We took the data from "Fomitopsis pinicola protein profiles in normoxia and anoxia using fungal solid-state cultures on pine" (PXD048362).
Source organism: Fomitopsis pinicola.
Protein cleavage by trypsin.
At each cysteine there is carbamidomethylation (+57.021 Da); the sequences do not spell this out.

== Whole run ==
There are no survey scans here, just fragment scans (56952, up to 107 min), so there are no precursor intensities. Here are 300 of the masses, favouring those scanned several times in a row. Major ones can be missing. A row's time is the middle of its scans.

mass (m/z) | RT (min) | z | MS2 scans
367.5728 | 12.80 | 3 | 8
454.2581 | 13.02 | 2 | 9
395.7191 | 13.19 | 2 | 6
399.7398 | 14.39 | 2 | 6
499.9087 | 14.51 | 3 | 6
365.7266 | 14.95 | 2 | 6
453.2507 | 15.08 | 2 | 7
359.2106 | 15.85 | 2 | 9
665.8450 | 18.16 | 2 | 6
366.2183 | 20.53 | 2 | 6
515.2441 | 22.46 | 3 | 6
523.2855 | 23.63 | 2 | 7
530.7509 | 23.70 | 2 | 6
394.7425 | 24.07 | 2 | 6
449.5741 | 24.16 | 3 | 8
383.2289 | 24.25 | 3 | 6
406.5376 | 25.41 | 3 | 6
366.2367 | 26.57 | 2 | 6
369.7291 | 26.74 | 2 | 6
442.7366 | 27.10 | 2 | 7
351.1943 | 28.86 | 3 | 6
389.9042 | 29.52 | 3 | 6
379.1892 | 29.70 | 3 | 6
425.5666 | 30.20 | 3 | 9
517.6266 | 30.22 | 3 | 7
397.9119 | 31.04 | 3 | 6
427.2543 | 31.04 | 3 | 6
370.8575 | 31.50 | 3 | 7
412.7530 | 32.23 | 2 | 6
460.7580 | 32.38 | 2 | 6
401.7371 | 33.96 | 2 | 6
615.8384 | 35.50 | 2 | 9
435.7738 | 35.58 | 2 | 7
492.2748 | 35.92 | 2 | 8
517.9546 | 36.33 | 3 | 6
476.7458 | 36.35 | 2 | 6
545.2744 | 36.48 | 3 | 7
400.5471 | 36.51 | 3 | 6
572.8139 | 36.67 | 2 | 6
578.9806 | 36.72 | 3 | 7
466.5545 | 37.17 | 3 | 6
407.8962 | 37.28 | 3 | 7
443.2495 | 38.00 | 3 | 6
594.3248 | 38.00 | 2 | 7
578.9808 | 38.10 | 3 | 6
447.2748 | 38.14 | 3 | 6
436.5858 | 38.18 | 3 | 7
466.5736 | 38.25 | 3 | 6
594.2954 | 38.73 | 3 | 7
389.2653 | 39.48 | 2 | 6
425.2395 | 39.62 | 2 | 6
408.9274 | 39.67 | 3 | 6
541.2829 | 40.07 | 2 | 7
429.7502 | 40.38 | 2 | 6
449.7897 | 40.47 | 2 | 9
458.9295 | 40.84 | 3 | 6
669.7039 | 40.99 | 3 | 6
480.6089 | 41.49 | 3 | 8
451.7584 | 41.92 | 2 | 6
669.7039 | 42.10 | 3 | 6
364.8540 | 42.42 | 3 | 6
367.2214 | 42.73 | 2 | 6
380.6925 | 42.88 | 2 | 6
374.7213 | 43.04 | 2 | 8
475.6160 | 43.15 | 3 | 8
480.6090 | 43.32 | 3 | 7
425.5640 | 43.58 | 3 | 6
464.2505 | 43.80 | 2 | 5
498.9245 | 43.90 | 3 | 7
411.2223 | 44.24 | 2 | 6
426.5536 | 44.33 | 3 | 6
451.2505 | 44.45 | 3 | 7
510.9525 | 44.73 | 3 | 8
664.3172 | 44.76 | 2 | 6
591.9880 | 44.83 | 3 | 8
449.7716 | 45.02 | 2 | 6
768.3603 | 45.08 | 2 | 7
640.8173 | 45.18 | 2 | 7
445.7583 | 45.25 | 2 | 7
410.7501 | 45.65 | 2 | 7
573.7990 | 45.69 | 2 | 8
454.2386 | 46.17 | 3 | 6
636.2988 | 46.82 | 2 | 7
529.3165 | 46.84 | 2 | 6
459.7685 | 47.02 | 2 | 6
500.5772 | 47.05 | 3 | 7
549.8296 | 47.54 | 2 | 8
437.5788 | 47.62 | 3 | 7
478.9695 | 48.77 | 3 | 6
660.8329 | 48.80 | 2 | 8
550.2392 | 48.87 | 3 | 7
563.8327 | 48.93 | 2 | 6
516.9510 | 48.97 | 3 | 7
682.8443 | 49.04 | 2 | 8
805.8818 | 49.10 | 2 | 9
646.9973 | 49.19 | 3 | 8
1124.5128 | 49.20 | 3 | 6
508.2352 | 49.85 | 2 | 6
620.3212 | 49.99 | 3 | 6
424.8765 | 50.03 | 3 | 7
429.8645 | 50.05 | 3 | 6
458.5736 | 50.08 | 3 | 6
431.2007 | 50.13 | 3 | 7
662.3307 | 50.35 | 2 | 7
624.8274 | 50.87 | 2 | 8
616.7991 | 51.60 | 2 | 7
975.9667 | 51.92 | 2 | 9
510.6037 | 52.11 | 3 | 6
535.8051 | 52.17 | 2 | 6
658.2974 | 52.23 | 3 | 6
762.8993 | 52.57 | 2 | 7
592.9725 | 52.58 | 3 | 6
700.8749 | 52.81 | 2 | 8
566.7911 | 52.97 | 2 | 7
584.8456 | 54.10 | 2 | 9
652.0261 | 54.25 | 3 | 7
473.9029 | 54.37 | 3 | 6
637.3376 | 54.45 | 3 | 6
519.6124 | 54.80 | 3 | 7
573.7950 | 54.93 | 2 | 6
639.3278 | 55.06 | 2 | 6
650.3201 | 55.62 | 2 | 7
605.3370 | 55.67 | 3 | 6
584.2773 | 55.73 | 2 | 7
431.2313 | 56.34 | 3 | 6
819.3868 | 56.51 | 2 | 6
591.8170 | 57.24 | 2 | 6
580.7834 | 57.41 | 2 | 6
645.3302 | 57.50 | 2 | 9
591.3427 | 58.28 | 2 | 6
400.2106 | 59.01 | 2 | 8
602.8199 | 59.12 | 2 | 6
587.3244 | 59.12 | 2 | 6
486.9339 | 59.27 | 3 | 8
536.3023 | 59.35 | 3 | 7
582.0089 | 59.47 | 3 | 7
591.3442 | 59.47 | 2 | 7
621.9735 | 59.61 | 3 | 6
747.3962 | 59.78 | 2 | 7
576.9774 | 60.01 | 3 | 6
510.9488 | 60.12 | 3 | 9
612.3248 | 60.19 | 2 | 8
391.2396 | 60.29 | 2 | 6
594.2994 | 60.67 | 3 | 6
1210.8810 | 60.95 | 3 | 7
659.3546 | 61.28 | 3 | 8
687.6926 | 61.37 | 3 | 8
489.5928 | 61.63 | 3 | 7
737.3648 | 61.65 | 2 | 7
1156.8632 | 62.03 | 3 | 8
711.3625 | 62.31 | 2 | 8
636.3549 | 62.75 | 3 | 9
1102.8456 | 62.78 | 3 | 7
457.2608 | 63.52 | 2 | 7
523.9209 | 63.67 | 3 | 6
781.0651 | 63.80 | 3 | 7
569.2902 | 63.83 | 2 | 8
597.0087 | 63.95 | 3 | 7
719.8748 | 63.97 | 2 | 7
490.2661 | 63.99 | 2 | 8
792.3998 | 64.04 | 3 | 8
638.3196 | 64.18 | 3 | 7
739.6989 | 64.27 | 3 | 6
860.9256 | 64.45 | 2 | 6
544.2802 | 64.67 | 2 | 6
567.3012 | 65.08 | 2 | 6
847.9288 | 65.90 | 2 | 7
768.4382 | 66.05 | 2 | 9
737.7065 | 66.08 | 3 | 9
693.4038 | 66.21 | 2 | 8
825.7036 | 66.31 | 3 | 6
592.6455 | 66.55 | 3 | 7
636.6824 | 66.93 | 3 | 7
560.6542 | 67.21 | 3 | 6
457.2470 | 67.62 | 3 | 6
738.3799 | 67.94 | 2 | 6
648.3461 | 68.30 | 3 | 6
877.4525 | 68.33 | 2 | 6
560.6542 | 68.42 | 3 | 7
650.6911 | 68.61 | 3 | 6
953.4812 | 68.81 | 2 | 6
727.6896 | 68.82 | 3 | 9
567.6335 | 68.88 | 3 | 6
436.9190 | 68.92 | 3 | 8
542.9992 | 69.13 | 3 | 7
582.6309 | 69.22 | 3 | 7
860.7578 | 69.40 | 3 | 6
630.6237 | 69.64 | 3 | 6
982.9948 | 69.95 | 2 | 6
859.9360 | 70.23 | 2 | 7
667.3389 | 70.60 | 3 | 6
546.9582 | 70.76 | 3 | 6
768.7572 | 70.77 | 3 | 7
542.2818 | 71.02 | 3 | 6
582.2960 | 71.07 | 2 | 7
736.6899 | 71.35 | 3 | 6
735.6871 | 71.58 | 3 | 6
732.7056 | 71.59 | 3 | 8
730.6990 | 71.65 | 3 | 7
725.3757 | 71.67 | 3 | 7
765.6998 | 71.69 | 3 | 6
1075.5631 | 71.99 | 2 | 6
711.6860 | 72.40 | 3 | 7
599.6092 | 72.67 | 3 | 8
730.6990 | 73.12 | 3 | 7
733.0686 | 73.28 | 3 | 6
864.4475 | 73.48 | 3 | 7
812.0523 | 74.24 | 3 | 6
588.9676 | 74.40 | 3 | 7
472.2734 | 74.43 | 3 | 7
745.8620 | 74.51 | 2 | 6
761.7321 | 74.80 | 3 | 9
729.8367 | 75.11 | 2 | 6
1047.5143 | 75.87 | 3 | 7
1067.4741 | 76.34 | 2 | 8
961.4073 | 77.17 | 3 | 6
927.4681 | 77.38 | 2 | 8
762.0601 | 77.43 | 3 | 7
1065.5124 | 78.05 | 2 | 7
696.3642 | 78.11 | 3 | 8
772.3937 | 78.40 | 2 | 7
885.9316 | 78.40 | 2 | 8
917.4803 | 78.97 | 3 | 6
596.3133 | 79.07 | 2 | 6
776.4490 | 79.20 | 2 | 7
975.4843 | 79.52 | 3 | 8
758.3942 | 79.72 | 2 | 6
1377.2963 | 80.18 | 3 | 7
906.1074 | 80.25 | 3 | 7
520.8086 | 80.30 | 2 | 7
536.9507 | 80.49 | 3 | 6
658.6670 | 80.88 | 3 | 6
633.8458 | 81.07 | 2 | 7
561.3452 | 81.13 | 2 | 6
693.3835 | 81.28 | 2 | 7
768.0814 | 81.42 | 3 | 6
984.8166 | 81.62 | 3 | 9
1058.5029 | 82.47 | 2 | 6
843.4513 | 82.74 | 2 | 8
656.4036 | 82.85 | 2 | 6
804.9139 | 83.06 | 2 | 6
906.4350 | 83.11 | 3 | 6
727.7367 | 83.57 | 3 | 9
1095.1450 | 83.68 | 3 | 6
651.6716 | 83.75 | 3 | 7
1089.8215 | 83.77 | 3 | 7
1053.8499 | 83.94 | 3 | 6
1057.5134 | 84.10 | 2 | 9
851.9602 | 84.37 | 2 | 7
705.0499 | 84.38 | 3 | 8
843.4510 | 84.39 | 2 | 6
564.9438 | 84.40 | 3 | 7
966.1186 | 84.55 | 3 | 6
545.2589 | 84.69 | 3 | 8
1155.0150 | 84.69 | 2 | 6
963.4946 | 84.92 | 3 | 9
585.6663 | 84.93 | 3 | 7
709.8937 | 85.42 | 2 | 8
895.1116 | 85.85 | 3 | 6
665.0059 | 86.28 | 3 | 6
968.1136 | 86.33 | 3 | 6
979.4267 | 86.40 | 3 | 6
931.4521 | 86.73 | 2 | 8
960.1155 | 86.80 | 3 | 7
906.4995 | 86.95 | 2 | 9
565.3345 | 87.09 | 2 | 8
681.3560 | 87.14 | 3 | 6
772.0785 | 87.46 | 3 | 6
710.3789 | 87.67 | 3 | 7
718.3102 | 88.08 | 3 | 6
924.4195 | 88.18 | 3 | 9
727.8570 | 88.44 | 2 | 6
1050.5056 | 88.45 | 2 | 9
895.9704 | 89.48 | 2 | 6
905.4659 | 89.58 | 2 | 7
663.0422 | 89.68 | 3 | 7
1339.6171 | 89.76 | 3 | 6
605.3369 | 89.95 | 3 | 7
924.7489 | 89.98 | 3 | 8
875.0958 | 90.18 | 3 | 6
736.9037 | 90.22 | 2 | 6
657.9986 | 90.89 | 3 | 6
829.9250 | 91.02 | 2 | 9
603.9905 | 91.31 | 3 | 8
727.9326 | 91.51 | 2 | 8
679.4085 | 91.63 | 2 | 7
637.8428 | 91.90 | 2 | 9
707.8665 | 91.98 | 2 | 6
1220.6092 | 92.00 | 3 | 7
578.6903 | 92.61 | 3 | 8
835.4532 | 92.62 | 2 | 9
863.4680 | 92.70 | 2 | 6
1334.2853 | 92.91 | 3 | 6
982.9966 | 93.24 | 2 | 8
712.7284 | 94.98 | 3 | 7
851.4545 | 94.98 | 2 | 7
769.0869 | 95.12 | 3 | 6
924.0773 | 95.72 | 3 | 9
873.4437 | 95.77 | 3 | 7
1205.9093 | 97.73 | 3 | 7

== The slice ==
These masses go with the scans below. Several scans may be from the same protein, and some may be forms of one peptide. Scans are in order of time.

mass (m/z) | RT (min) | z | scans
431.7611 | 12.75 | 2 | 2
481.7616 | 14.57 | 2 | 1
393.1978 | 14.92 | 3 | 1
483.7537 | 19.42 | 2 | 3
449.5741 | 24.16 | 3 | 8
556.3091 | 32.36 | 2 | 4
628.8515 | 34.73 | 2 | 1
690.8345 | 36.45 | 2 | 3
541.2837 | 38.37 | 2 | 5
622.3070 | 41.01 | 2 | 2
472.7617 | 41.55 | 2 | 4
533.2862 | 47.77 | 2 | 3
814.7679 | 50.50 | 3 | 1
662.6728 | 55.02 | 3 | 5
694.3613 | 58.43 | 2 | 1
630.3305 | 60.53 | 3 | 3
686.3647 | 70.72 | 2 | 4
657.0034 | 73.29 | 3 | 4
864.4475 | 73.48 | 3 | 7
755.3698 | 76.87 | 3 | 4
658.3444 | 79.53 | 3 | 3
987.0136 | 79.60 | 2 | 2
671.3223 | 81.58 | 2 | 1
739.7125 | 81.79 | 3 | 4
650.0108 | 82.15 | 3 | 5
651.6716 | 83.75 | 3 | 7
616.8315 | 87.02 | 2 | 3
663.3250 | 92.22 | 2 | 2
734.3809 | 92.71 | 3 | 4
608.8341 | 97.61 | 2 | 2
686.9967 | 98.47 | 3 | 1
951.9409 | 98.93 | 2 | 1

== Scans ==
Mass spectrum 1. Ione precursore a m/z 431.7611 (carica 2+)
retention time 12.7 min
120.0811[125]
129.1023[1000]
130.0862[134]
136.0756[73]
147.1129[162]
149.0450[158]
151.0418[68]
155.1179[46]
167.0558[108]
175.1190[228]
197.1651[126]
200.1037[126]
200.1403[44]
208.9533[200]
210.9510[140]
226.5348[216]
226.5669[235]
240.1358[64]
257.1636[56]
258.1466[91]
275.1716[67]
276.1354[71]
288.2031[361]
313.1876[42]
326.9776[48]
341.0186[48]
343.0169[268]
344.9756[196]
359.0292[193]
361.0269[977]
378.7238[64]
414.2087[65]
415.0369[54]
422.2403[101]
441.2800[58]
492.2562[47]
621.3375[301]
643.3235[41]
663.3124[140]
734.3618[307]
Annotated peaks:
ion	m/z
y1 +K	147.1129
y2 +Q	275.1716
y3 +F	422.2403
y5 +AQ	621.3375
b4	441.2800
y1-H2O	129.1023
y1-NH3	130.0862
y2-NH3	258.1466
F immonium	120.0811
Best candidate: KIAQFQK
Match confidence: very strong, 98%

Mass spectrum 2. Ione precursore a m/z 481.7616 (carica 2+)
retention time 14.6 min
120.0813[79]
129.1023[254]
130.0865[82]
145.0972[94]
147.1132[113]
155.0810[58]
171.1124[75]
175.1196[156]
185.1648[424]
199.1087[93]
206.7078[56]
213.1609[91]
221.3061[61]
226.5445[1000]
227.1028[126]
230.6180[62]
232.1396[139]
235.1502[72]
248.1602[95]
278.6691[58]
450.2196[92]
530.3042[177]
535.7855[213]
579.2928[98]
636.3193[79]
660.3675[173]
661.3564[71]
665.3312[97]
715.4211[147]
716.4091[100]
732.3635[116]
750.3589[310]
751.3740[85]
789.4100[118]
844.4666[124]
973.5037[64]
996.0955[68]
Annotated peaks:
ion	m/z
y1 +K	147.1132
y2 +T	248.1602
y4 +SD	450.2196
y6 +SV	636.3193
y7 +N	750.3589
b2 +LV	213.1609
y1-H2O	129.1023
y1-NH3	130.0865
a2	185.1648
Best candidate: LVNSVSDTK
Match confidence: very strong, 99%
Probably mixed in: IGDSPEEGKGGQIR, charge 3, m/z 481.58; its peaks: b2 171.1124, y1 175.1196, y5 530.3042, y7 715.4211, y8 844.4666, y9 973.5037

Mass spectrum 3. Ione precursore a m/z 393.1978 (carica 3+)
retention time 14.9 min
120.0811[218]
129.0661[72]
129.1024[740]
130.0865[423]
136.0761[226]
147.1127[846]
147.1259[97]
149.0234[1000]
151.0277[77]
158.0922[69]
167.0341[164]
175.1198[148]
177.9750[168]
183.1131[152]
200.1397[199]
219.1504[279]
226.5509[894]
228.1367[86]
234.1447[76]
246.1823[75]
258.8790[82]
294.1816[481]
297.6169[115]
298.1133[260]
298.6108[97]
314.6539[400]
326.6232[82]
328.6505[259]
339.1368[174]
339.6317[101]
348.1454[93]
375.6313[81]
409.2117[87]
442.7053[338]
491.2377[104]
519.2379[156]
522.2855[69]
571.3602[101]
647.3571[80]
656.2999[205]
Annotated peaks:
ion	m/z
y1 +K	147.1127
y2 +F	294.1816
y3 +D	409.2117
y4 +I	522.2855
b5	519.2379
b6 +H	656.2999
b6²⁺	328.6505
b8²⁺ +ID	442.7053
y1-H2O	129.1024
y1-NH3	130.0865
a5	491.2377
F immonium	120.0811
Best candidate: MRGSSHIDFK
Match confidence: very strong, 99%

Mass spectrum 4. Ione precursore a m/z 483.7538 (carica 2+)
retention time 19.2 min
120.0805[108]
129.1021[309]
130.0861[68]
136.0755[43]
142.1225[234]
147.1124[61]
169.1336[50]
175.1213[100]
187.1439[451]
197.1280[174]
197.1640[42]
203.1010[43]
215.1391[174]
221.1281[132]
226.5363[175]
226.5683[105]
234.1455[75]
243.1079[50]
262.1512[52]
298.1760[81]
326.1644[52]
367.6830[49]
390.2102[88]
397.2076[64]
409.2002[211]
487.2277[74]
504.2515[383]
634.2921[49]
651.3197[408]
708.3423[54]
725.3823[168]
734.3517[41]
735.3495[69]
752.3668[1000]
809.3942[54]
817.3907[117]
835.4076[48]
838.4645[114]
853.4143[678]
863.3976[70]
Annotated peaks:
ion	m/z
y1 +R	175.1213
y2 +S	262.1512
y3 +Q	390.2102
y4 +N	504.2515
y5 +F	651.3197
y5²⁺	326.1644
y6 +T	752.3668
y7 +T	853.4143
b2 +IT	215.1391
y4-NH3	487.2277
y5-NH3	634.2921
y6-H2O	734.3517
y6-NH3	735.3495
y6-H2O²⁺	367.6830
y7-H2O	835.4076
b2-H2O	197.1280
b3-H2O	298.1760
a2	187.1439
int(TT)	203.1010
int(NQ)	243.1079
F immonium	120.0805
Best candidate: ITTFNQSR
Match confidence: very strong, 99%

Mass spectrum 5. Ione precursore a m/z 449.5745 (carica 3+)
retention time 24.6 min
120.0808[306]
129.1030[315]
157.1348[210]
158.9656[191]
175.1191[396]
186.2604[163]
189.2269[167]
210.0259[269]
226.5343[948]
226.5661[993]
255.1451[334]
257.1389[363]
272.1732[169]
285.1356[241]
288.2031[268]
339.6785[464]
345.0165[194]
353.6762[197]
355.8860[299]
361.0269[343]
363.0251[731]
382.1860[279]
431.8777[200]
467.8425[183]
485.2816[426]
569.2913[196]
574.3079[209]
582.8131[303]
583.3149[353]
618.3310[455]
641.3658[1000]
Annotated peaks:
ion	m/z
y1 +R	175.1191
y2 +P	272.1732
y4 +NV	485.2816
y6 +GV	641.3658
b2 +HF	285.1356
b5 +LNG	569.2913
b6²⁺ +H	353.6762
b7²⁺ +G	382.1860
y2-NH3	255.1451
a2	257.1389
F immonium	120.0808
Best candidate: HFLNGHGVNVPR
Match confidence: very strong, 99%

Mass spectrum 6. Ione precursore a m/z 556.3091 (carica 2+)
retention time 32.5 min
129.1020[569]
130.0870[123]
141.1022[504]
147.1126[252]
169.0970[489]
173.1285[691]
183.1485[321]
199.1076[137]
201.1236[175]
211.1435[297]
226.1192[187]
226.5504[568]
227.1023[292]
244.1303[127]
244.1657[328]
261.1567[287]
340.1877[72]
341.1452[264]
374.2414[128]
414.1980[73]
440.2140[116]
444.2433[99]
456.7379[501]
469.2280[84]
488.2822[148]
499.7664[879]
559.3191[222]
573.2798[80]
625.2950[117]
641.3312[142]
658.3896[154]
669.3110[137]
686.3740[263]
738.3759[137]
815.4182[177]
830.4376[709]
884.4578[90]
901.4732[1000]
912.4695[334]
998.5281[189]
Annotated peaks:
ion	m/z
y1 +K	147.1126
y2 +N	261.1567
y3 +L	374.2414
y4 +N	488.2822
y5 +A	559.3191
y6 +V	658.3896
y8 +GD	830.4376
y9 +A	901.4732
y10 +P	998.5281
y10²⁺	499.7664
b2 +LP	211.1435
b8	738.3759
y1-H2O	129.1020
y1-NH3	130.0870
y2-NH3	244.1303
y9-NH3	884.4578
a2	183.1485
int(PA-CO)	141.1022
int(PA)	169.0970
int(PAG)	226.1192
int(PAGD)	341.1452
int(PAGDV)	440.2140
Best candidate: LPAGDVANLNK
Match confidence: very strong, 99%
Probably mixed in: TVPELEAEPK, charge 2, m/z 556.80; its peaks: b2 201.1236, y2 244.1657, y4 444.2433, y6 686.3740, y7 815.4182, y8 912.4695

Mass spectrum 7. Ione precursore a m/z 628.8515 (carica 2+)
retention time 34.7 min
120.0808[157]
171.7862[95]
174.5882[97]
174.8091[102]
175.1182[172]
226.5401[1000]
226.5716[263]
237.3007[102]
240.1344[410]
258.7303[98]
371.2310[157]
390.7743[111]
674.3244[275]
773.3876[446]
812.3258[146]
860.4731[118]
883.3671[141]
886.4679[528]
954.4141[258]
Annotated peaks:
ion	m/z
y1 +R	175.1182
y6	674.3244
y7 +V	773.3876
y8 +I	886.4679
b4	371.2310
b3-H2O	240.1344
Best candidate: GTVIIVANEGQR
Match confidence: strong, 90%

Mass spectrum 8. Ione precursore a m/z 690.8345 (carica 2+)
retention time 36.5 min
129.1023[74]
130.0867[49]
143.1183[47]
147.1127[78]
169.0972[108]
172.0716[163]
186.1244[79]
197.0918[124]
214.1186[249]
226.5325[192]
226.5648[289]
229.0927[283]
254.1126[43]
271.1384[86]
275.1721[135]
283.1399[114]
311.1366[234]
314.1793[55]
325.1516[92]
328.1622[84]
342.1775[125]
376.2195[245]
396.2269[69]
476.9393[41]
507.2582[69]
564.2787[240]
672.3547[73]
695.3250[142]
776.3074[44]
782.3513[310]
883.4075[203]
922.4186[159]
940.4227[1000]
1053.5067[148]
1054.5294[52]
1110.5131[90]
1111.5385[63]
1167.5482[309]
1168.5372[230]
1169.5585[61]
Annotated peaks:
ion	m/z
y1 +K	147.1127
y3 +GA	275.1721
y4 +T	376.2195
y5 +M	507.2582
y6 +G	564.2787
y7 +M	695.3250
y8 +S	782.3513
y9 +T	883.4075
y10 +G	940.4227
y11 +L	1053.5067
y12 +G	1110.5131
y13 +G	1167.5482
b2 +VN	214.1186
b3 +G	271.1384
b4 +G	328.1622
y1-H2O	129.1023
y1-NH3	130.0867
y10-H2O	922.4186
b2-NH3	197.0918
b3-NH3	254.1126
b4-NH3	311.1366
a2	186.1244
int(NG)	172.0716
int(NGG)	229.0927
int(NGGL)	342.1775
Best candidate: VNGGLGTSMGMTGAK
Match confidence: very strong, 99%

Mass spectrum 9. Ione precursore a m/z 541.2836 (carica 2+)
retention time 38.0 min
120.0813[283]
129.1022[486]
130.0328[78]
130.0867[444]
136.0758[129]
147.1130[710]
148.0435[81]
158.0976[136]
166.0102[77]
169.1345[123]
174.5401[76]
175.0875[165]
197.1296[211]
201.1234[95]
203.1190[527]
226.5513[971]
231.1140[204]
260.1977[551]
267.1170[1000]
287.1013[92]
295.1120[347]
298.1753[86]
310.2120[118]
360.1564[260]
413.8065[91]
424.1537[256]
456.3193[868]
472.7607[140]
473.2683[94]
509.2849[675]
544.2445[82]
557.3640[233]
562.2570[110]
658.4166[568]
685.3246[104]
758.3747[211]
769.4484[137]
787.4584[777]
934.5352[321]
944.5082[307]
Annotated peaks:
ion	m/z
y1 +K	147.1130
y2 +I	260.1977
y4 +PV	456.3193
y5 +T	557.3640
y6 +T	658.4166
y7 +E	787.4584
y8 +F	934.5352
b2 +M[Oxidation]F	295.1120
b3 +E	424.1537
y1-H2O	129.1022
y1-NH3	130.0867
y7-H2O	769.4484
b2-CH4SO	231.1140
b3-CH4SO	360.1564
b7-CH4SO	758.3747
a2	267.1170
precursor-CH4SO²⁺	509.2849
int(PV-CO)	169.1345
int(PV)	197.1296
int(TPV)	298.1753
int(PVI)	310.2120
F immonium	120.0813
Best candidate: M[Oxidation]FETTPVIK
Match confidence: very strong, 99%

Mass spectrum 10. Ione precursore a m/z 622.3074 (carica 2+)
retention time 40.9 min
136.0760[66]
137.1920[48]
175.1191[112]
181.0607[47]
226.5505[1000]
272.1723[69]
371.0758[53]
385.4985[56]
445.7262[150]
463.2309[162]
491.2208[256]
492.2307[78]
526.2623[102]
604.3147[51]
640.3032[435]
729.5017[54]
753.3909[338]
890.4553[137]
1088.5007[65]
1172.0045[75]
Annotated peaks:
ion	m/z
y1 +R	175.1191
y4 +TSY	526.2623
y5 +N	640.3032
y6 +L	753.3909
y7 +H	890.4553
y7²⁺	445.7262
b4	491.2208
b5 +L	604.3147
a4	463.2309
Y immonium	136.0760
Best candidate: [Gln->pyro-Glu]-QIEHLNTSYR
Match confidence: very strong, 99%

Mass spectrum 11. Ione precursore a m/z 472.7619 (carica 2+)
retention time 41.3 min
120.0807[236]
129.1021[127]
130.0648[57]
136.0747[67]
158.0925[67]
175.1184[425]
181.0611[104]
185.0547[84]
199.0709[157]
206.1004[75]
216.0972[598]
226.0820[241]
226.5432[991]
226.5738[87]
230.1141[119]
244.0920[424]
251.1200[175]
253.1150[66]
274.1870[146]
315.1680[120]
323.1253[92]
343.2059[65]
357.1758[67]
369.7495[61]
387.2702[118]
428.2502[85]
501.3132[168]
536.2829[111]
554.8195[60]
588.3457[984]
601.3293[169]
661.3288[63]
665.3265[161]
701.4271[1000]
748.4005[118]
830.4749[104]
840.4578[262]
Annotated peaks:
ion	m/z
y1 +R	175.1184
y2 +V	274.1870
y3 +L	387.2702
y4 +N	501.3132
y5 +S	588.3457
y6 +L	701.4271
y7 +E	830.4749
b2 +NE	244.0920
b3 +L	357.1758
y1-NH3	158.0925
b2-H2O	226.0820
a2	216.0972
int(LSN)	315.1680
int(LSNL)	428.2502
Best candidate: NELSNLVR
Match confidence: very strong, 99%

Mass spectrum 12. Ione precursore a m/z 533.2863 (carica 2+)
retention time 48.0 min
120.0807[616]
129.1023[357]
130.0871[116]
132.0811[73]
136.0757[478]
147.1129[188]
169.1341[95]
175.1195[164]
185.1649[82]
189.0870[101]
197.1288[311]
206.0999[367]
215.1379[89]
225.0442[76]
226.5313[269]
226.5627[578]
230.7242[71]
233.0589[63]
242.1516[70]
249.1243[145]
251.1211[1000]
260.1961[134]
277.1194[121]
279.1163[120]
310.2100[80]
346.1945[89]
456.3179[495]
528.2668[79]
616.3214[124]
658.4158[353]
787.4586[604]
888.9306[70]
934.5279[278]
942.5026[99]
Relative to scan 9, the neutral mass is about 15.99 Da lighter. The peaks in common include scan 9's y1, y2, y4, y6, y7 and y8. Moved by the same mass: scan 9's b2 to 279.1163.
Annotated peaks:
ion	m/z
y1 +K	147.1129
y2 +I	260.1961
y4 +PV	456.3179
y6 +TT	658.4158
y7 +E	787.4586
y8 +F	934.5279
b2 +MF	279.1163
y1-H2O	129.1023
y1-NH3	130.0871
a2	251.1211
int(PV-CO)	169.1341
int(PV)	197.1288
int(FE-CO)	249.1243
int(FE)	277.1194
int(PVI)	310.2100
F immonium	120.0807
Best candidate: MFETTPVIK
Match confidence: very strong, 99%

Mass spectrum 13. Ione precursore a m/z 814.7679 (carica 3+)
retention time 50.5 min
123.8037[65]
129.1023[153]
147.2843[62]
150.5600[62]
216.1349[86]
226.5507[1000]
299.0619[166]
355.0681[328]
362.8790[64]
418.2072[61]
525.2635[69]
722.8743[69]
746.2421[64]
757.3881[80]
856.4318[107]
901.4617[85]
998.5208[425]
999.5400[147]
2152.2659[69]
Annotated peaks:
ion	m/z
y9	901.4617
y10 +P	998.5208
b8	856.4318
b13²⁺	722.8743
y1-H2O	129.1023
Best candidate: SPSEDKIVPYSKLPAGDVANLNK
Match confidence: weak, 60%

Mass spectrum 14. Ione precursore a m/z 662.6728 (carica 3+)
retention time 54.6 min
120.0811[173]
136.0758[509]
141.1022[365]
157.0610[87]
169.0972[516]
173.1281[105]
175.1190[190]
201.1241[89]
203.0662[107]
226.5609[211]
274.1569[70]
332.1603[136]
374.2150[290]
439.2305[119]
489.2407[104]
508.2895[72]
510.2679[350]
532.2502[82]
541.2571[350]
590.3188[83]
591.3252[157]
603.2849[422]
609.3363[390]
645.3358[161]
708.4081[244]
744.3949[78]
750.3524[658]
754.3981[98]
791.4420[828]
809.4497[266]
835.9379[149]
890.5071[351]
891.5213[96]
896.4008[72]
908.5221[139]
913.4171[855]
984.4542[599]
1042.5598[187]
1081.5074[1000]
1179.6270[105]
Annotated peaks:
ion	m/z
y1 +R	175.1190
y4 +NEN	532.2502
y5 +I	645.3358
y6 +V	744.3949
y9 +GQL	1042.5598
y10 +H	1179.6270
y10²⁺	590.3188
y13²⁺ +SLQ	754.3981
y14²⁺ +Y	835.9379
b2 +SD	203.0662
b9-NH3	984.4542
Y immonium	136.0758
Best candidate: SDIYSLQHGQLVINENR
Match confidence: very strong, 99%

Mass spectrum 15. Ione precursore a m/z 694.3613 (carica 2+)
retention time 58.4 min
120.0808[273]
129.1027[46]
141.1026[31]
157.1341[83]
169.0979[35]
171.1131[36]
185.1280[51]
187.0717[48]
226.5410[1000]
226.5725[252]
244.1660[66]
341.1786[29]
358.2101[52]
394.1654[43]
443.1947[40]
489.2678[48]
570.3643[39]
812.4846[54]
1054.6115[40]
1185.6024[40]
Annotated peaks:
ion	m/z
y2 +PK	244.1660
y3 +N	358.2101
y5 +IV	570.3643
y7 +EI	812.4846
y9 +EL	1054.6115
b2 +GE	187.0717
y1-H2O	129.1027
y3-NH3	341.1786
Best candidate: GEM[Oxidation]ELEIIVNPK
Match confidence: strong, 90%

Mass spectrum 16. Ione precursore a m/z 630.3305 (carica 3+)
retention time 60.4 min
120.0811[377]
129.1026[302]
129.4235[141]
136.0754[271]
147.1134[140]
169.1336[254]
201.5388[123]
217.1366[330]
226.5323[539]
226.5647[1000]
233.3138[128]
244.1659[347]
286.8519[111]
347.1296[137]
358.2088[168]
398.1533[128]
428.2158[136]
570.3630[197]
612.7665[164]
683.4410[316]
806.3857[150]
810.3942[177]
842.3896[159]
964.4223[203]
Compared with scan 15, the neutral mass is about 501.26 Da heavier. Recurring here: that scan's y2, y3 and y5.
Annotated peaks:
ion	m/z
y1 +K	147.1134
y2 +P	244.1659
y3 +N	358.2088
y5 +IV	570.3630
y6 +I	683.4410
b8	964.4223
y1-H2O	129.1026
a2	217.1366
Best candidate: IMEKGEM[Oxidation]ELEIIVNPK
Match confidence: weak, 55%
Could also be: IM[Oxidation]EKGEMELEIIVNPK - very weak, 35%
The peaks do not settle the modification site.

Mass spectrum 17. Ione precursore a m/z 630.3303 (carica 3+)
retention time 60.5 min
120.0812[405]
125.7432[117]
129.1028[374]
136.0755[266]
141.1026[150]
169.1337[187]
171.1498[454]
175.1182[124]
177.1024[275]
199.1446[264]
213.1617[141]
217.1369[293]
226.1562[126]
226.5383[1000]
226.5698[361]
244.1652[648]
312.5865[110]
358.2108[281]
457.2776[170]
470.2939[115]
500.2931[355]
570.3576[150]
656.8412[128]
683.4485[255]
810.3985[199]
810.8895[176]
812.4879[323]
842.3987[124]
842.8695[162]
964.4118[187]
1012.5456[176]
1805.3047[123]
Against scan 15, the neutral mass is about 501.26 Da heavier. Recurring here: that scan's y2, y3, y5 and y7.
Annotated peaks:
ion	m/z
y2 +PK	244.1652
y3 +N	358.2108
y4 +V	457.2776
y5 +I	570.3576
y6 +I	683.4485
y7 +E	812.4879
b8	964.4118
y1-H2O	129.1028
y2-H2O	226.1562
y11-H2O²⁺	656.8412
a2	217.1369
Best candidate: IMEKGEM[Oxidation]ELEIIVNPK
Match confidence: moderate, 65%
Could also be: IM[Oxidation]EKGEMELEIIVNPK - very weak, 25%
The peaks do not settle the modification site.

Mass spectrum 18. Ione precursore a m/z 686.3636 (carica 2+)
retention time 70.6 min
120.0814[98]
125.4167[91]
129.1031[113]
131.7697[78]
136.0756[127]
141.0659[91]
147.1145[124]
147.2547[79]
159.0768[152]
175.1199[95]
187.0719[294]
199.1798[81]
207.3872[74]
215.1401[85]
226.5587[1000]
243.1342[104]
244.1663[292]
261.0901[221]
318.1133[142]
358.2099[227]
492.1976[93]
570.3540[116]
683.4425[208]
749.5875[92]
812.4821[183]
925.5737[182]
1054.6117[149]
Compared with scan 15, this peptide measures about 16.00 Da lighter. Recurring here: scan 15's b2, y2, y3, y5, y7 and y9.
Annotated peaks:
ion	m/z
y1 +K	147.1145
y2 +P	244.1663
y3 +N	358.2099
y5 +IV	570.3540
y6 +I	683.4425
y7 +E	812.4821
y8 +L	925.5737
y9 +E	1054.6117
b2 +GE	187.0719
b3 +M	318.1133
y1-H2O	129.1031
a2	159.0768
int(EL-CO)	215.1401
int(EL)	243.1342
int(EM)	261.0901
Best candidate: GEMELEIIVNPK
Match confidence: very strong, 99%

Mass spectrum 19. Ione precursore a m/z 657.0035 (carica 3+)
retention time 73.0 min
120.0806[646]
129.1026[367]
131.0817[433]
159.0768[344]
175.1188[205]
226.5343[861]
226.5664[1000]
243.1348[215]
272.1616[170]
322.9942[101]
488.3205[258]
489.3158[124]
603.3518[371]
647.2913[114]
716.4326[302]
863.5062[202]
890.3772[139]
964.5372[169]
Annotated peaks:
ion	m/z
y1 +R	175.1188
y4 +LTV	488.3205
y5 +D	603.3518
y6 +L	716.4326
y7 +F	863.5062
y8 +T	964.5372
b2 +SA	159.0768
b3 +L	272.1616
a2	131.0817
int(LE)	243.1348
F immonium	120.0806
Best candidate: SALEVKDDM[Oxidation]TFLDLTVR
Match confidence: very strong, 99%

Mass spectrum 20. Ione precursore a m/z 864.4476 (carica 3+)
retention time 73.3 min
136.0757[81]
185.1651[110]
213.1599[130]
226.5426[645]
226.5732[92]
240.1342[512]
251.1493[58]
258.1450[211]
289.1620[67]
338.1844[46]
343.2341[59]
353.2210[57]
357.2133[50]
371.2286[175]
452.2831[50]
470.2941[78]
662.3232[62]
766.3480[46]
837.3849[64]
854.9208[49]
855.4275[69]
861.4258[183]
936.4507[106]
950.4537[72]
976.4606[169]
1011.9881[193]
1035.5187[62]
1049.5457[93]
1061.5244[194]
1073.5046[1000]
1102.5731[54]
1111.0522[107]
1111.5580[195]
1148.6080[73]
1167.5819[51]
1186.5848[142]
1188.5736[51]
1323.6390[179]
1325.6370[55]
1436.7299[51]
Annotated peaks:
ion	m/z
y2 +NR	289.1620
y7	861.4258
y8 +D	976.4606
y9 +P	1073.5046
y10 +I	1186.5848
y11 +H	1323.6390
y11²⁺	662.3232
y12 +I	1436.7299
y15²⁺ +GQS	854.9208
y18²⁺ +ANE	1011.9881
y19²⁺ +V	1061.5244
y20²⁺ +V	1111.0522
y21²⁺ +I	1167.5819
b3 +GTV	258.1450
b4 +I	371.2286
b5 +V	470.2941
b3-H2O	240.1342
b4-H2O	353.2210
b5-H2O	452.2831
a4	343.2341
int(VI-CO)	185.1651
int(VI)	213.1599
int(IH)	251.1493
int(SIH)	338.1844
y15²⁺ isotope	855.4275
y20²⁺ isotope	1111.5580
Best candidate: GTVIVVANEGQSIHIPDGCILENR
Match confidence: very strong, 99%

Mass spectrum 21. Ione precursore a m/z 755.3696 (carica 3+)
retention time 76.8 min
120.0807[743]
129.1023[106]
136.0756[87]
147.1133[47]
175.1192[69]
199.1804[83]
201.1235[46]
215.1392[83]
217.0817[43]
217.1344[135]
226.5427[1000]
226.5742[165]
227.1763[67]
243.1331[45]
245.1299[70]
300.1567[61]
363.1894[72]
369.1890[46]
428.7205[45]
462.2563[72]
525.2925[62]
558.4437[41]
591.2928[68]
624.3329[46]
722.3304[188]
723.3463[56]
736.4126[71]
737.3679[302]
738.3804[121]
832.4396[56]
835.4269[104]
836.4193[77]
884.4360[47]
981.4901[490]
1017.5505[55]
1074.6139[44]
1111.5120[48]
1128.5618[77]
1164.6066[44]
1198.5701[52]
Annotated peaks:
ion	m/z
y1 +K	147.1133
y3 +TD	363.1894
y4 +V	462.2563
y5 +E	591.2928
y6 +M	722.3304
y7 +I	835.4269
y10 +SEF	1198.5701
b2 +IL	227.1763
b6	736.4126
y1-H2O	129.1023
a2	199.1804
F immonium	120.0807
Best candidate: ILQHMIDSQSEFIMEVTDK
Match confidence: very strong, 99%
Probably mixed in: LEGVACSSDAFFPFPDNVHR, charge 3, m/z 755.69; its peaks: y1 175.1192, b2 243.1331, b3 300.1567, y4 525.2925, y6 737.3679, y7 884.4360, y8 981.4901, y9 1128.5618

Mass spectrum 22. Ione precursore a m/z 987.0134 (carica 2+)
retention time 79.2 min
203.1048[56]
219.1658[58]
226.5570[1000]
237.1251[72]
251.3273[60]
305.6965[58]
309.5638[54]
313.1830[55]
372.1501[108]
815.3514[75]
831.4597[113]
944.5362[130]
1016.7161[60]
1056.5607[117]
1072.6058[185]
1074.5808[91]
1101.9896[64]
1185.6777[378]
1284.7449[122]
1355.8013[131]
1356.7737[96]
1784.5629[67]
Annotated peaks:
ion	m/z
y9	831.4597
y10 +L	944.5362
y11 +Q	1072.6058
y12 +I	1185.6777
y13 +V	1284.7449
y14 +A	1355.8013
b2 +TT	203.1048
int(DGQA)	372.1501
Best candidate: TTDDGQAVIQLETAAGAAIK
Match confidence: strong, 90%

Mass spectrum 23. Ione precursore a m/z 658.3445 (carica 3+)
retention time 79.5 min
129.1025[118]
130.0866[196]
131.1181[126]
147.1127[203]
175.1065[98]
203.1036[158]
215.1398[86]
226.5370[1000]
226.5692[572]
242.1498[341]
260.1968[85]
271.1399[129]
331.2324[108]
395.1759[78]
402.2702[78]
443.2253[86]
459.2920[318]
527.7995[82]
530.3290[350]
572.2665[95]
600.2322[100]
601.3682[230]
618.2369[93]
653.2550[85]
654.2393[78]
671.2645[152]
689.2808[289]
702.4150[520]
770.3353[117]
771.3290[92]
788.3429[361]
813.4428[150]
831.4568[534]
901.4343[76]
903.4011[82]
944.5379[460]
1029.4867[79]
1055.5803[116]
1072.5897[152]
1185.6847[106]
The same neutral mass as scan 22, in a different charge state and at about the same time. Recurring here: scan 22's b2, y9, y10, y11 and y12.
Annotated peaks:
ion	m/z
y1 +K	147.1127
y2 +I	260.1968
y3 +A	331.2324
y4 +A	402.2702
y5 +G	459.2920
y6 +A	530.3290
y7 +A	601.3682
y8 +T	702.4150
y9 +E	831.4568
y10 +L	944.5379
y11 +Q	1072.5897
y12 +I	1185.6847
b2 +TT	203.1036
b6	618.2369
b7 +A	689.2808
b8 +V	788.3429
b9 +I	901.4343
b10 +Q	1029.4867
y1-H2O	129.1025
y1-NH3	130.0866
y9-H2O	813.4428
y11-NH3	1055.5803
y11-H2O²⁺	527.7995
b6-H2O	600.2322
b7-H2O	671.2645
b8-H2O	770.3353
a2	175.1065
int(IQ)	242.1498
int(AAGA)	271.1399
Best candidate: TTDDGQAVIQLETAAGAAIK
Match confidence: very strong, 99%

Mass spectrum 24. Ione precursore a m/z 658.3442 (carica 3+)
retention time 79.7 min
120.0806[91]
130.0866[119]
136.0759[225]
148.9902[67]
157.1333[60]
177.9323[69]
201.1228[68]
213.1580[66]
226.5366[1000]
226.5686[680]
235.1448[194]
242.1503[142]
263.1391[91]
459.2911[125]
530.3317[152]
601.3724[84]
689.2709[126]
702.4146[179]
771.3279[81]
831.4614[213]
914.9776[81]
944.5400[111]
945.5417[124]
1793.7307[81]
The same precursor as scan 23 and at about the same time. The peaks in common include that scan's b7, y5, y6, y7, y8, y9 and y10.
Annotated peaks:
ion	m/z
y5	459.2911
y6 +A	530.3317
y7 +A	601.3724
y8 +T	702.4146
y9 +E	831.4614
y10 +L	944.5400
b7	689.2709
y1-NH3	130.0866
b8-NH3	771.3279
y10 isotope	945.5417
Best candidate: TTDDGQAVIQLETAAGAAIK
Match confidence: strong, 90%

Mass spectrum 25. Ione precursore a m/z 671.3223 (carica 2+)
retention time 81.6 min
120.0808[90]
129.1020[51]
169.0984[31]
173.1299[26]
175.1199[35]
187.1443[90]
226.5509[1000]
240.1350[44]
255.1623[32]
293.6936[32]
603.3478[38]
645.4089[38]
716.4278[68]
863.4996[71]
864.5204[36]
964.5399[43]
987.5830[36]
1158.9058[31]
Against scan 19, this peptide measures about 627.36 Da lighter. The peaks in common include scan 19's y1, y5, y6, y7 and y8.
Annotated peaks:
ion	m/z
y1 +R	175.1199
y5	603.3478
y6 +L	716.4278
y7 +F	863.4996
y8 +T	964.5399
F immonium	120.0808
Best candidate: DDM[Oxidation]TFLDLTVR
Match confidence: very strong, 99%

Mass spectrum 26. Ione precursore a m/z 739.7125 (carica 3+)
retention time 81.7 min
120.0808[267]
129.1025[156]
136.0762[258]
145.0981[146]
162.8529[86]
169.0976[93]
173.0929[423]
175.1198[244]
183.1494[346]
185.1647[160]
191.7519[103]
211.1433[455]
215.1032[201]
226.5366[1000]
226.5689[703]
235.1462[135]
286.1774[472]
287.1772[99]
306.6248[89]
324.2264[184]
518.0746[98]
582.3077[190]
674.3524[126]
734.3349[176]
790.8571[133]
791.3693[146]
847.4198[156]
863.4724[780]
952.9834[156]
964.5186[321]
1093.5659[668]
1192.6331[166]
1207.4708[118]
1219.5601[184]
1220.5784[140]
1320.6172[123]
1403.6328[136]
Annotated peaks:
ion	m/z
y1 +R	175.1198
y10	1219.5601
y11 +T	1320.6172
y12²⁺ +M[Oxidation]	734.3349
y13²⁺ +L	790.8571
y14²⁺ +I	847.4198
b2 +VD	215.1032
a3	286.1774
int(PLI)	324.2264
F immonium	120.0808
Best candidate: VDVPLILM[Oxidation]TSFNTHEDTLR
Match confidence: strong, 90%

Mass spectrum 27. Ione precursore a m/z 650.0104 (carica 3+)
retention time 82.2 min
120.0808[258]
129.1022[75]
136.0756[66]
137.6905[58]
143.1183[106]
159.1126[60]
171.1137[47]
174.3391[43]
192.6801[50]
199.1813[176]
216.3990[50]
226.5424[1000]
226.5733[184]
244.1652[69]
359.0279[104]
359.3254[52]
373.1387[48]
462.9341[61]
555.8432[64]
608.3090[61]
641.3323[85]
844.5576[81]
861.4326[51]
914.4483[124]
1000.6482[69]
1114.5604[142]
Annotated peaks:
ion	m/z
y5	641.3323
y8 +TGD	914.4483
y10 +TV	1114.5604
y15²⁺	861.4326
a2	199.1813
F immonium	120.0808
Y immonium	136.0756
Best candidate: IIELDHLTVTGDVYFGR
Match confidence: strong, 90%

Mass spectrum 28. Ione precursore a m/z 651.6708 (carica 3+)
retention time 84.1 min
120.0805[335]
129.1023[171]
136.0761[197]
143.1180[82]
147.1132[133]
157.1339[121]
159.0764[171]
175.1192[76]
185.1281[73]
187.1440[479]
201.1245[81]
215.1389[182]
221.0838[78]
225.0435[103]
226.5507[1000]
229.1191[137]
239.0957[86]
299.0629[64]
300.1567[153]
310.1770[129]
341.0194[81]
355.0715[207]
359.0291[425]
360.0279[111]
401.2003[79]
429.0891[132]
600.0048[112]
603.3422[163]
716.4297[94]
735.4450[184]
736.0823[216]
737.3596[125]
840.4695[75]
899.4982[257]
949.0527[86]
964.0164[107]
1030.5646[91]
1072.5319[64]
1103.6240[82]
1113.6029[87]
Compared with scan 19, this peptide measures about 16.00 Da lighter. The peaks in common include that scan's b2, y1, y5 and y6.
Annotated peaks:
ion	m/z
y1 +R	175.1192
y5	603.3422
y6 +L	716.4297
b2 +SA	159.0764
b4 +LE	401.2003
F immonium	120.0805
Best candidate: SALEVKDDMTFLDLTVR
Match confidence: strong, 90%

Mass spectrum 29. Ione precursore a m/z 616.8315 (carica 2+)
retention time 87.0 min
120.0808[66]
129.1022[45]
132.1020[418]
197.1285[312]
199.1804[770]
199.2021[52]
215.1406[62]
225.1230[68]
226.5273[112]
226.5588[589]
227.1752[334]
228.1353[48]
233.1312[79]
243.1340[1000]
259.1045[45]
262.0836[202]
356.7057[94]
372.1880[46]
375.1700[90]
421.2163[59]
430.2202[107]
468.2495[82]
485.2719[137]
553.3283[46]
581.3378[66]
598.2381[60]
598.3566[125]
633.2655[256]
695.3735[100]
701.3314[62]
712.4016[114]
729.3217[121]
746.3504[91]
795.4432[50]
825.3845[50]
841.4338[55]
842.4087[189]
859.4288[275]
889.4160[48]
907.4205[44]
Annotated peaks:
ion	m/z
y1 +L	132.1020
b2 +LL	227.1752
b5 +SGN	485.2719
b6 +L	598.3566
b7 +N	712.4016
b8 +M[Oxidation]	859.4288
y2-H2O	243.1340
b5-NH3	468.2495
b7-NH3	695.3735
b8-NH3	842.4087
a2	199.1804
int(NL)	228.1353
int(SGN)	259.1045
int(NM[Oxidation])	262.0836
int(LSGN)	372.1880
int(LNM[Oxidation])	375.1700
Best candidate: LLSGNLNM[Oxidation]IEL
Match confidence: very strong, 99%

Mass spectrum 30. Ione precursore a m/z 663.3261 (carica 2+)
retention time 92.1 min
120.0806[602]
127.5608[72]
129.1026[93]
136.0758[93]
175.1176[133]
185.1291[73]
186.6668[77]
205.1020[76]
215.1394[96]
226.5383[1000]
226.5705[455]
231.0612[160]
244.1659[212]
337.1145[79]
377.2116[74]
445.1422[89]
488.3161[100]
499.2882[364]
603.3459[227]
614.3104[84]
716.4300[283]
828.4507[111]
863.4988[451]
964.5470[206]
Against scan 25, this peptide measures about 15.99 Da lighter. Recurring here: scan 25's y1, y5, y6, y7 and y8.
Annotated peaks:
ion	m/z
y1 +R	175.1176
y4 +LTV	488.3161
y5 +D	603.3459
y6 +L	716.4300
y7 +F	863.4988
y8 +T	964.5470
b2 +DD	231.0612
b4-H2O	445.1422
int(LT)	215.1394
F immonium	120.0806
Best candidate: DDMTFLDLTVR
Match confidence: very strong, 99%

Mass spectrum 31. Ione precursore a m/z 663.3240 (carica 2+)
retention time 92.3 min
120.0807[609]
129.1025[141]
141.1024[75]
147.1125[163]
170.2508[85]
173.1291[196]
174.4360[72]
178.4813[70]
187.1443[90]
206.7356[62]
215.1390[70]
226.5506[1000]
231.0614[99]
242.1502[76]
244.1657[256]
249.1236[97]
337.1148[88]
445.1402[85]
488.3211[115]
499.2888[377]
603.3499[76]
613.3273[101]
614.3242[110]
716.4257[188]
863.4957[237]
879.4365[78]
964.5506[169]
Same precursor as scan 30 and at about the same time. The peaks in common include that scan's b2, y4, y5, y6, y7 and y8.
Annotated peaks:
ion	m/z
y4	488.3211
y5 +D	603.3499
y6 +L	716.4257
y7 +F	863.4957
y8 +T	964.5506
b2 +DD	231.0614
b4-H2O	445.1402
F immonium	120.0807
Best candidate: DDMTFLDLTVR
Match confidence: very strong, 99%

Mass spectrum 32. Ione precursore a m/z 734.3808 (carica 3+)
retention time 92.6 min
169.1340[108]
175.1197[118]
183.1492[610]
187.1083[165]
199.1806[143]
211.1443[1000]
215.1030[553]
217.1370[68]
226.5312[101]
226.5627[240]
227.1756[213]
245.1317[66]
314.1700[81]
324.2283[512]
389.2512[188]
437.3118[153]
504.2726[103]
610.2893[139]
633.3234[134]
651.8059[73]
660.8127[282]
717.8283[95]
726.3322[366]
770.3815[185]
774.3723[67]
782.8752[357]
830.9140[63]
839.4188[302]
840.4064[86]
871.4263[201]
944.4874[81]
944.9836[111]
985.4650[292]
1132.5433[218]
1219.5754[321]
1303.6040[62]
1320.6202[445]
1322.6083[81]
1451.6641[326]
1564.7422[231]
Compared with scan 26, the neutral mass is about 16.00 Da lighter. Shared peaks include scan 26's b2, y1, y10 and y11. Shifted by that mass, divided by the ion's charge: that scan's y12²⁺ to 726.3322, y13²⁺ to 782.8752, y14²⁺ to 839.4188.
Annotated peaks:
ion	m/z
y1 +R	175.1197
y3 +TL	389.2512
y4 +D	504.2726
y5 +E	633.3234
y6 +H	770.3815
y7 +T	871.4263
y8 +N	985.4650
y9 +F	1132.5433
y10 +S	1219.5754
y10²⁺	610.2893
y11 +T	1320.6202
y11²⁺	660.8127
y12 +M	1451.6641
y12²⁺	726.3322
y13 +L	1564.7422
y13²⁺	782.8752
y14²⁺ +I	839.4188
y16²⁺ +PL	944.4874
b2 +VD	215.1030
b3 +V	314.1700
y11-NH3	1303.6040
y11-H2O²⁺	651.8059
y12-NH3²⁺	717.8283
y13-NH3²⁺	774.3723
y14-NH3²⁺	830.9140
a2	187.1083
int(PL-CO)	183.1492
int(LI-CO)	199.1806
int(PL)	211.1443
int(LM-CO)	217.1370
int(LI)	227.1756
int(LM)	245.1317
int(PLI)	324.2283
int(PLIL)	437.3118
y16²⁺ isotope	944.9836
Best candidate: VDVPLILMTSFNTHEDTLR
Match confidence: very strong, 99%

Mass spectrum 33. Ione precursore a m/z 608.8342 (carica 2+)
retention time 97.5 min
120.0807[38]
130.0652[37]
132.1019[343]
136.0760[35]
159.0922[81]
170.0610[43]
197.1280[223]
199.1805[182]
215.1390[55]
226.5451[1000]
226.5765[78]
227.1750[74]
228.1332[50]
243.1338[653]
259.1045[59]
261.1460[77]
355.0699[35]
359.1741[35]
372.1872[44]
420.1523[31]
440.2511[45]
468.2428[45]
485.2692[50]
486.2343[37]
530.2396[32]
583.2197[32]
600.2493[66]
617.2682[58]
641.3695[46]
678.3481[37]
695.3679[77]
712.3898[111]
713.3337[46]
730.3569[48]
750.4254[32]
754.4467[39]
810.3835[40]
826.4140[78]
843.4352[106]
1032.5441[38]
Against scan 29, this peptide measures about 15.99 Da lighter. The peaks in common include that scan's b2, b5, b7 and y1. Moved by the same mass: scan 29's b8 to 843.4352.
Annotated peaks:
ion	m/z
y1 +L	132.1019
y2 +E	261.1460
b2 +LL	227.1750
b5 +SGN	485.2692
b7 +LN	712.3898
b8 +M	843.4352
y2-H2O	243.1338
b5-NH3	468.2428
b7-NH3	695.3679
b8-NH3	826.4140
a2	199.1805
int(NL)	228.1332
int(SGN)	259.1045
int(LNM)	359.1741
int(LSGN)	372.1872
Best candidate: LLSGNLNMIEL
Match confidence: very strong, 99%

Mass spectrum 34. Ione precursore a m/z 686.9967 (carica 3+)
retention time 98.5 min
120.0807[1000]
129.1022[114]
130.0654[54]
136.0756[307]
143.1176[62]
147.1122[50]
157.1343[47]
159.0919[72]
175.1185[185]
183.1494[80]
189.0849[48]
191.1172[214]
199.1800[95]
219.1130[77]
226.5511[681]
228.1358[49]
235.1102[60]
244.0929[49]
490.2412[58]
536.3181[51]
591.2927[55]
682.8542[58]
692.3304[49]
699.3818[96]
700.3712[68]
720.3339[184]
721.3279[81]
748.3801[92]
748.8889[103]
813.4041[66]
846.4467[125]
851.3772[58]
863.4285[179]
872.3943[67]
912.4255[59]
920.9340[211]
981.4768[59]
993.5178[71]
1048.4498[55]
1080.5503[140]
Annotated peaks:
ion	m/z
y1 +R	175.1185
y4 +LFT	536.3181
y5 +Y	699.3818
y6 +F	846.4467
y7 +F	993.5178
y8 +S	1080.5503
b4	490.2412
b5 +T	591.2927
b6 +E	720.3339
b7 +M	851.3772
b9-H2O	1048.4498
a6	692.3304
int(AF-CO)	191.1172
int(AF)	219.1130
F immonium	120.0807
Y immonium	136.0756
Best candidate: RAFDTEMQSFFYLFTR
Match confidence: very strong, 99%

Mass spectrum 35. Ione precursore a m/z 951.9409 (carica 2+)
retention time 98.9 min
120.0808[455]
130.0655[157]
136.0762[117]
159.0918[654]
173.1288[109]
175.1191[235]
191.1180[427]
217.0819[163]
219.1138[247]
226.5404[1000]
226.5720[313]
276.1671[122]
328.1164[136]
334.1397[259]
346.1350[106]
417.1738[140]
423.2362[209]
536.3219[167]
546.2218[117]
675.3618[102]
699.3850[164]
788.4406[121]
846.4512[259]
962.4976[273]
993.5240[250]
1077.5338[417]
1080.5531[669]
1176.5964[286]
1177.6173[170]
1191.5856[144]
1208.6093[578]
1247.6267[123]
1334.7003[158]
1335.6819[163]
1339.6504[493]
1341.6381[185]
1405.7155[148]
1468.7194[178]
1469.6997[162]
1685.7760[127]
Relative to scan 34, the neutral mass is about 156.10 Da lighter. Recurring here: scan 34's y1, y4, y5, y6, y7 and y8. Moved by the same mass: that scan's b4 to 334.1397 (b3 here).
Annotated peaks:
ion	m/z
y1 +R	175.1191
y2 +T	276.1671
y3 +F	423.2362
y4 +L	536.3219
y5 +Y	699.3850
y6 +F	846.4512
y7 +F	993.5240
y8 +S	1080.5531
y9 +Q	1208.6093
y10 +M	1339.6504
b2 +AF	219.1138
b3 +D	334.1397
y9-NH3	1191.5856
b4-H2O	417.1738
b5-H2O	546.2218
a2	191.1180
int(DT)	217.0819
F immonium	120.0808
Y immonium	136.0762
Best candidate: AFDTEMQSFFYLFTR
Match confidence: very strong, 99%

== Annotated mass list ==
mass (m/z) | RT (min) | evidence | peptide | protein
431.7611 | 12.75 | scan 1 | KIAQFQK | UTP--glucose-1-phosphate uridylyltransferase (S8EHB2)
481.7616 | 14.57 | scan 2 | LVNSVSDTK | a variant or close relative of UTP--glucose-1-phosphate uridylyltransferase (S8EHB2)
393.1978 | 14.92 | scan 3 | MRGSSHIDFK | UTP--glucose-1-phosphate uridylyltransferase (S8EHB2)
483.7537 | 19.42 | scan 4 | ITTFNQSR | UTP--glucose-1-phosphate uridylyltransferase (S8EHB2)
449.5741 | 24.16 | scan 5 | HFLNGHGVNVPR | UTP--glucose-1-phosphate uridylyltransferase (S8EHB2)
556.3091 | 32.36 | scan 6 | LPAGDVANLNK | UTP--glucose-1-phosphate uridylyltransferase (S8EHB2)
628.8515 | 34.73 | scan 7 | GTVIIVANEGQR | a variant or close relative of UTP--glucose-1-phosphate uridylyltransferase (S8EHB2)
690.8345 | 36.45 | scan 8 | VNGGLGTSMGMTGAK | UTP--glucose-1-phosphate uridylyltransferase (S8EHB2)
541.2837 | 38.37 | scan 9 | M[Oxidation]FETTPVIK | UTP--glucose-1-phosphate uridylyltransferase (S8EHB2)
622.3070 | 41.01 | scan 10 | [Gln->pyro-Glu]-QIEHLNTSYR | UTP--glucose-1-phosphate uridylyltransferase (S8EHB2)
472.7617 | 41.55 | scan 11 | NELSNLVR | UTP--glucose-1-phosphate uridylyltransferase (S8EHB2)
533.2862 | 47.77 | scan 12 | MFETTPVIK | UTP--glucose-1-phosphate uridylyltransferase (S8EHB2)
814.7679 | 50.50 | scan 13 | SPSEDKIVPYSKLPAGDVANLNK (uncertain) | UTP--glucose-1-phosphate uridylyltransferase (S8EHB2), if the peptide is right
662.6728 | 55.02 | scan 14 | SDIYSLQHGQLVINENR | UTP--glucose-1-phosphate uridylyltransferase (S8EHB2)
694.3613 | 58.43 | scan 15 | GEM[Oxidation]ELEIIVNPK | UTP--glucose-1-phosphate uridylyltransferase (S8EHB2)
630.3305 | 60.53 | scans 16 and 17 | IMEKGEM[Oxidation]ELEIIVNPK (site uncertain) | UTP--glucose-1-phosphate uridylyltransferase (S8EHB2)
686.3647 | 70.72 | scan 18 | GEMELEIIVNPK | UTP--glucose-1-phosphate uridylyltransferase (S8EHB2)
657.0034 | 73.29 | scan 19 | SALEVKDDM[Oxidation]TFLDLTVR | UTP--glucose-1-phosphate uridylyltransferase (S8EHB2)
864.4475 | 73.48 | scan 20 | GTVIVVANEGQSIHIPDGCILENR | UTP--glucose-1-phosphate uridylyltransferase (S8EHB2)
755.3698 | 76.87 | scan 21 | ILQHMIDSQSEFIMEVTDK | UTP--glucose-1-phosphate uridylyltransferase (S8EHB2)
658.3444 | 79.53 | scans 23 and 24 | TTDDGQAVIQLETAAGAAIK | UTP--glucose-1-phosphate uridylyltransferase (S8EHB2)
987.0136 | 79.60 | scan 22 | TTDDGQAVIQLETAAGAAIK | UTP--glucose-1-phosphate uridylyltransferase (S8EHB2)
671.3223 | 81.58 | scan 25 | DDM[Oxidation]TFLDLTVR | UTP--glucose-1-phosphate uridylyltransferase (S8EHB2)
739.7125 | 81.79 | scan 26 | VDVPLILM[Oxidation]TSFNTHEDTLR | UTP--glucose-1-phosphate uridylyltransferase (S8EHB2)
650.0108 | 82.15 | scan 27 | IIELDHLTVTGDVYFGR | UTP--glucose-1-phosphate uridylyltransferase (S8EHB2)
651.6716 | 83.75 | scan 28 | SALEVKDDMTFLDLTVR | UTP--glucose-1-phosphate uridylyltransferase (S8EHB2)
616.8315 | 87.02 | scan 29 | LLSGNLNM[Oxidation]IEL | UTP--glucose-1-phosphate uridylyltransferase (S8EHB2)
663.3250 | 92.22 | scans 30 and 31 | DDMTFLDLTVR | UTP--glucose-1-phosphate uridylyltransferase (S8EHB2)
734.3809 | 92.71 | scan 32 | VDVPLILMTSFNTHEDTLR | UTP--glucose-1-phosphate uridylyltransferase (S8EHB2)
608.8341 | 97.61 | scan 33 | LLSGNLNMIEL | UTP--glucose-1-phosphate uridylyltransferase (S8EHB2)
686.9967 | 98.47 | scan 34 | RAFDTEMQSFFYLFTR | UTP--glucose-1-phosphate uridylyltransferase (S8EHB2)
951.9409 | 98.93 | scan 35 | AFDTEMQSFFYLFTR | UTP--glucose-1-phosphate uridylyltransferase (S8EHB2)

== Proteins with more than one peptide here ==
- Scans 1, 2, 3, 4, 5, 6, 7, 8, 9, 10, 11, 12, 14, 15, 16, 17, 18, 19, 20, 21, 22, 23, 24, 25, 26, 27, 28, 29, 30, 31, 32, 33, 34 and 35: 24 peptides of UTP--glucose-1-phosphate uridylyltransferase (FOMPIDRAFT_1160135, S8EHB2, Fomitopsis schrenkii) or of its close relatives. Scan 13 may belong here too.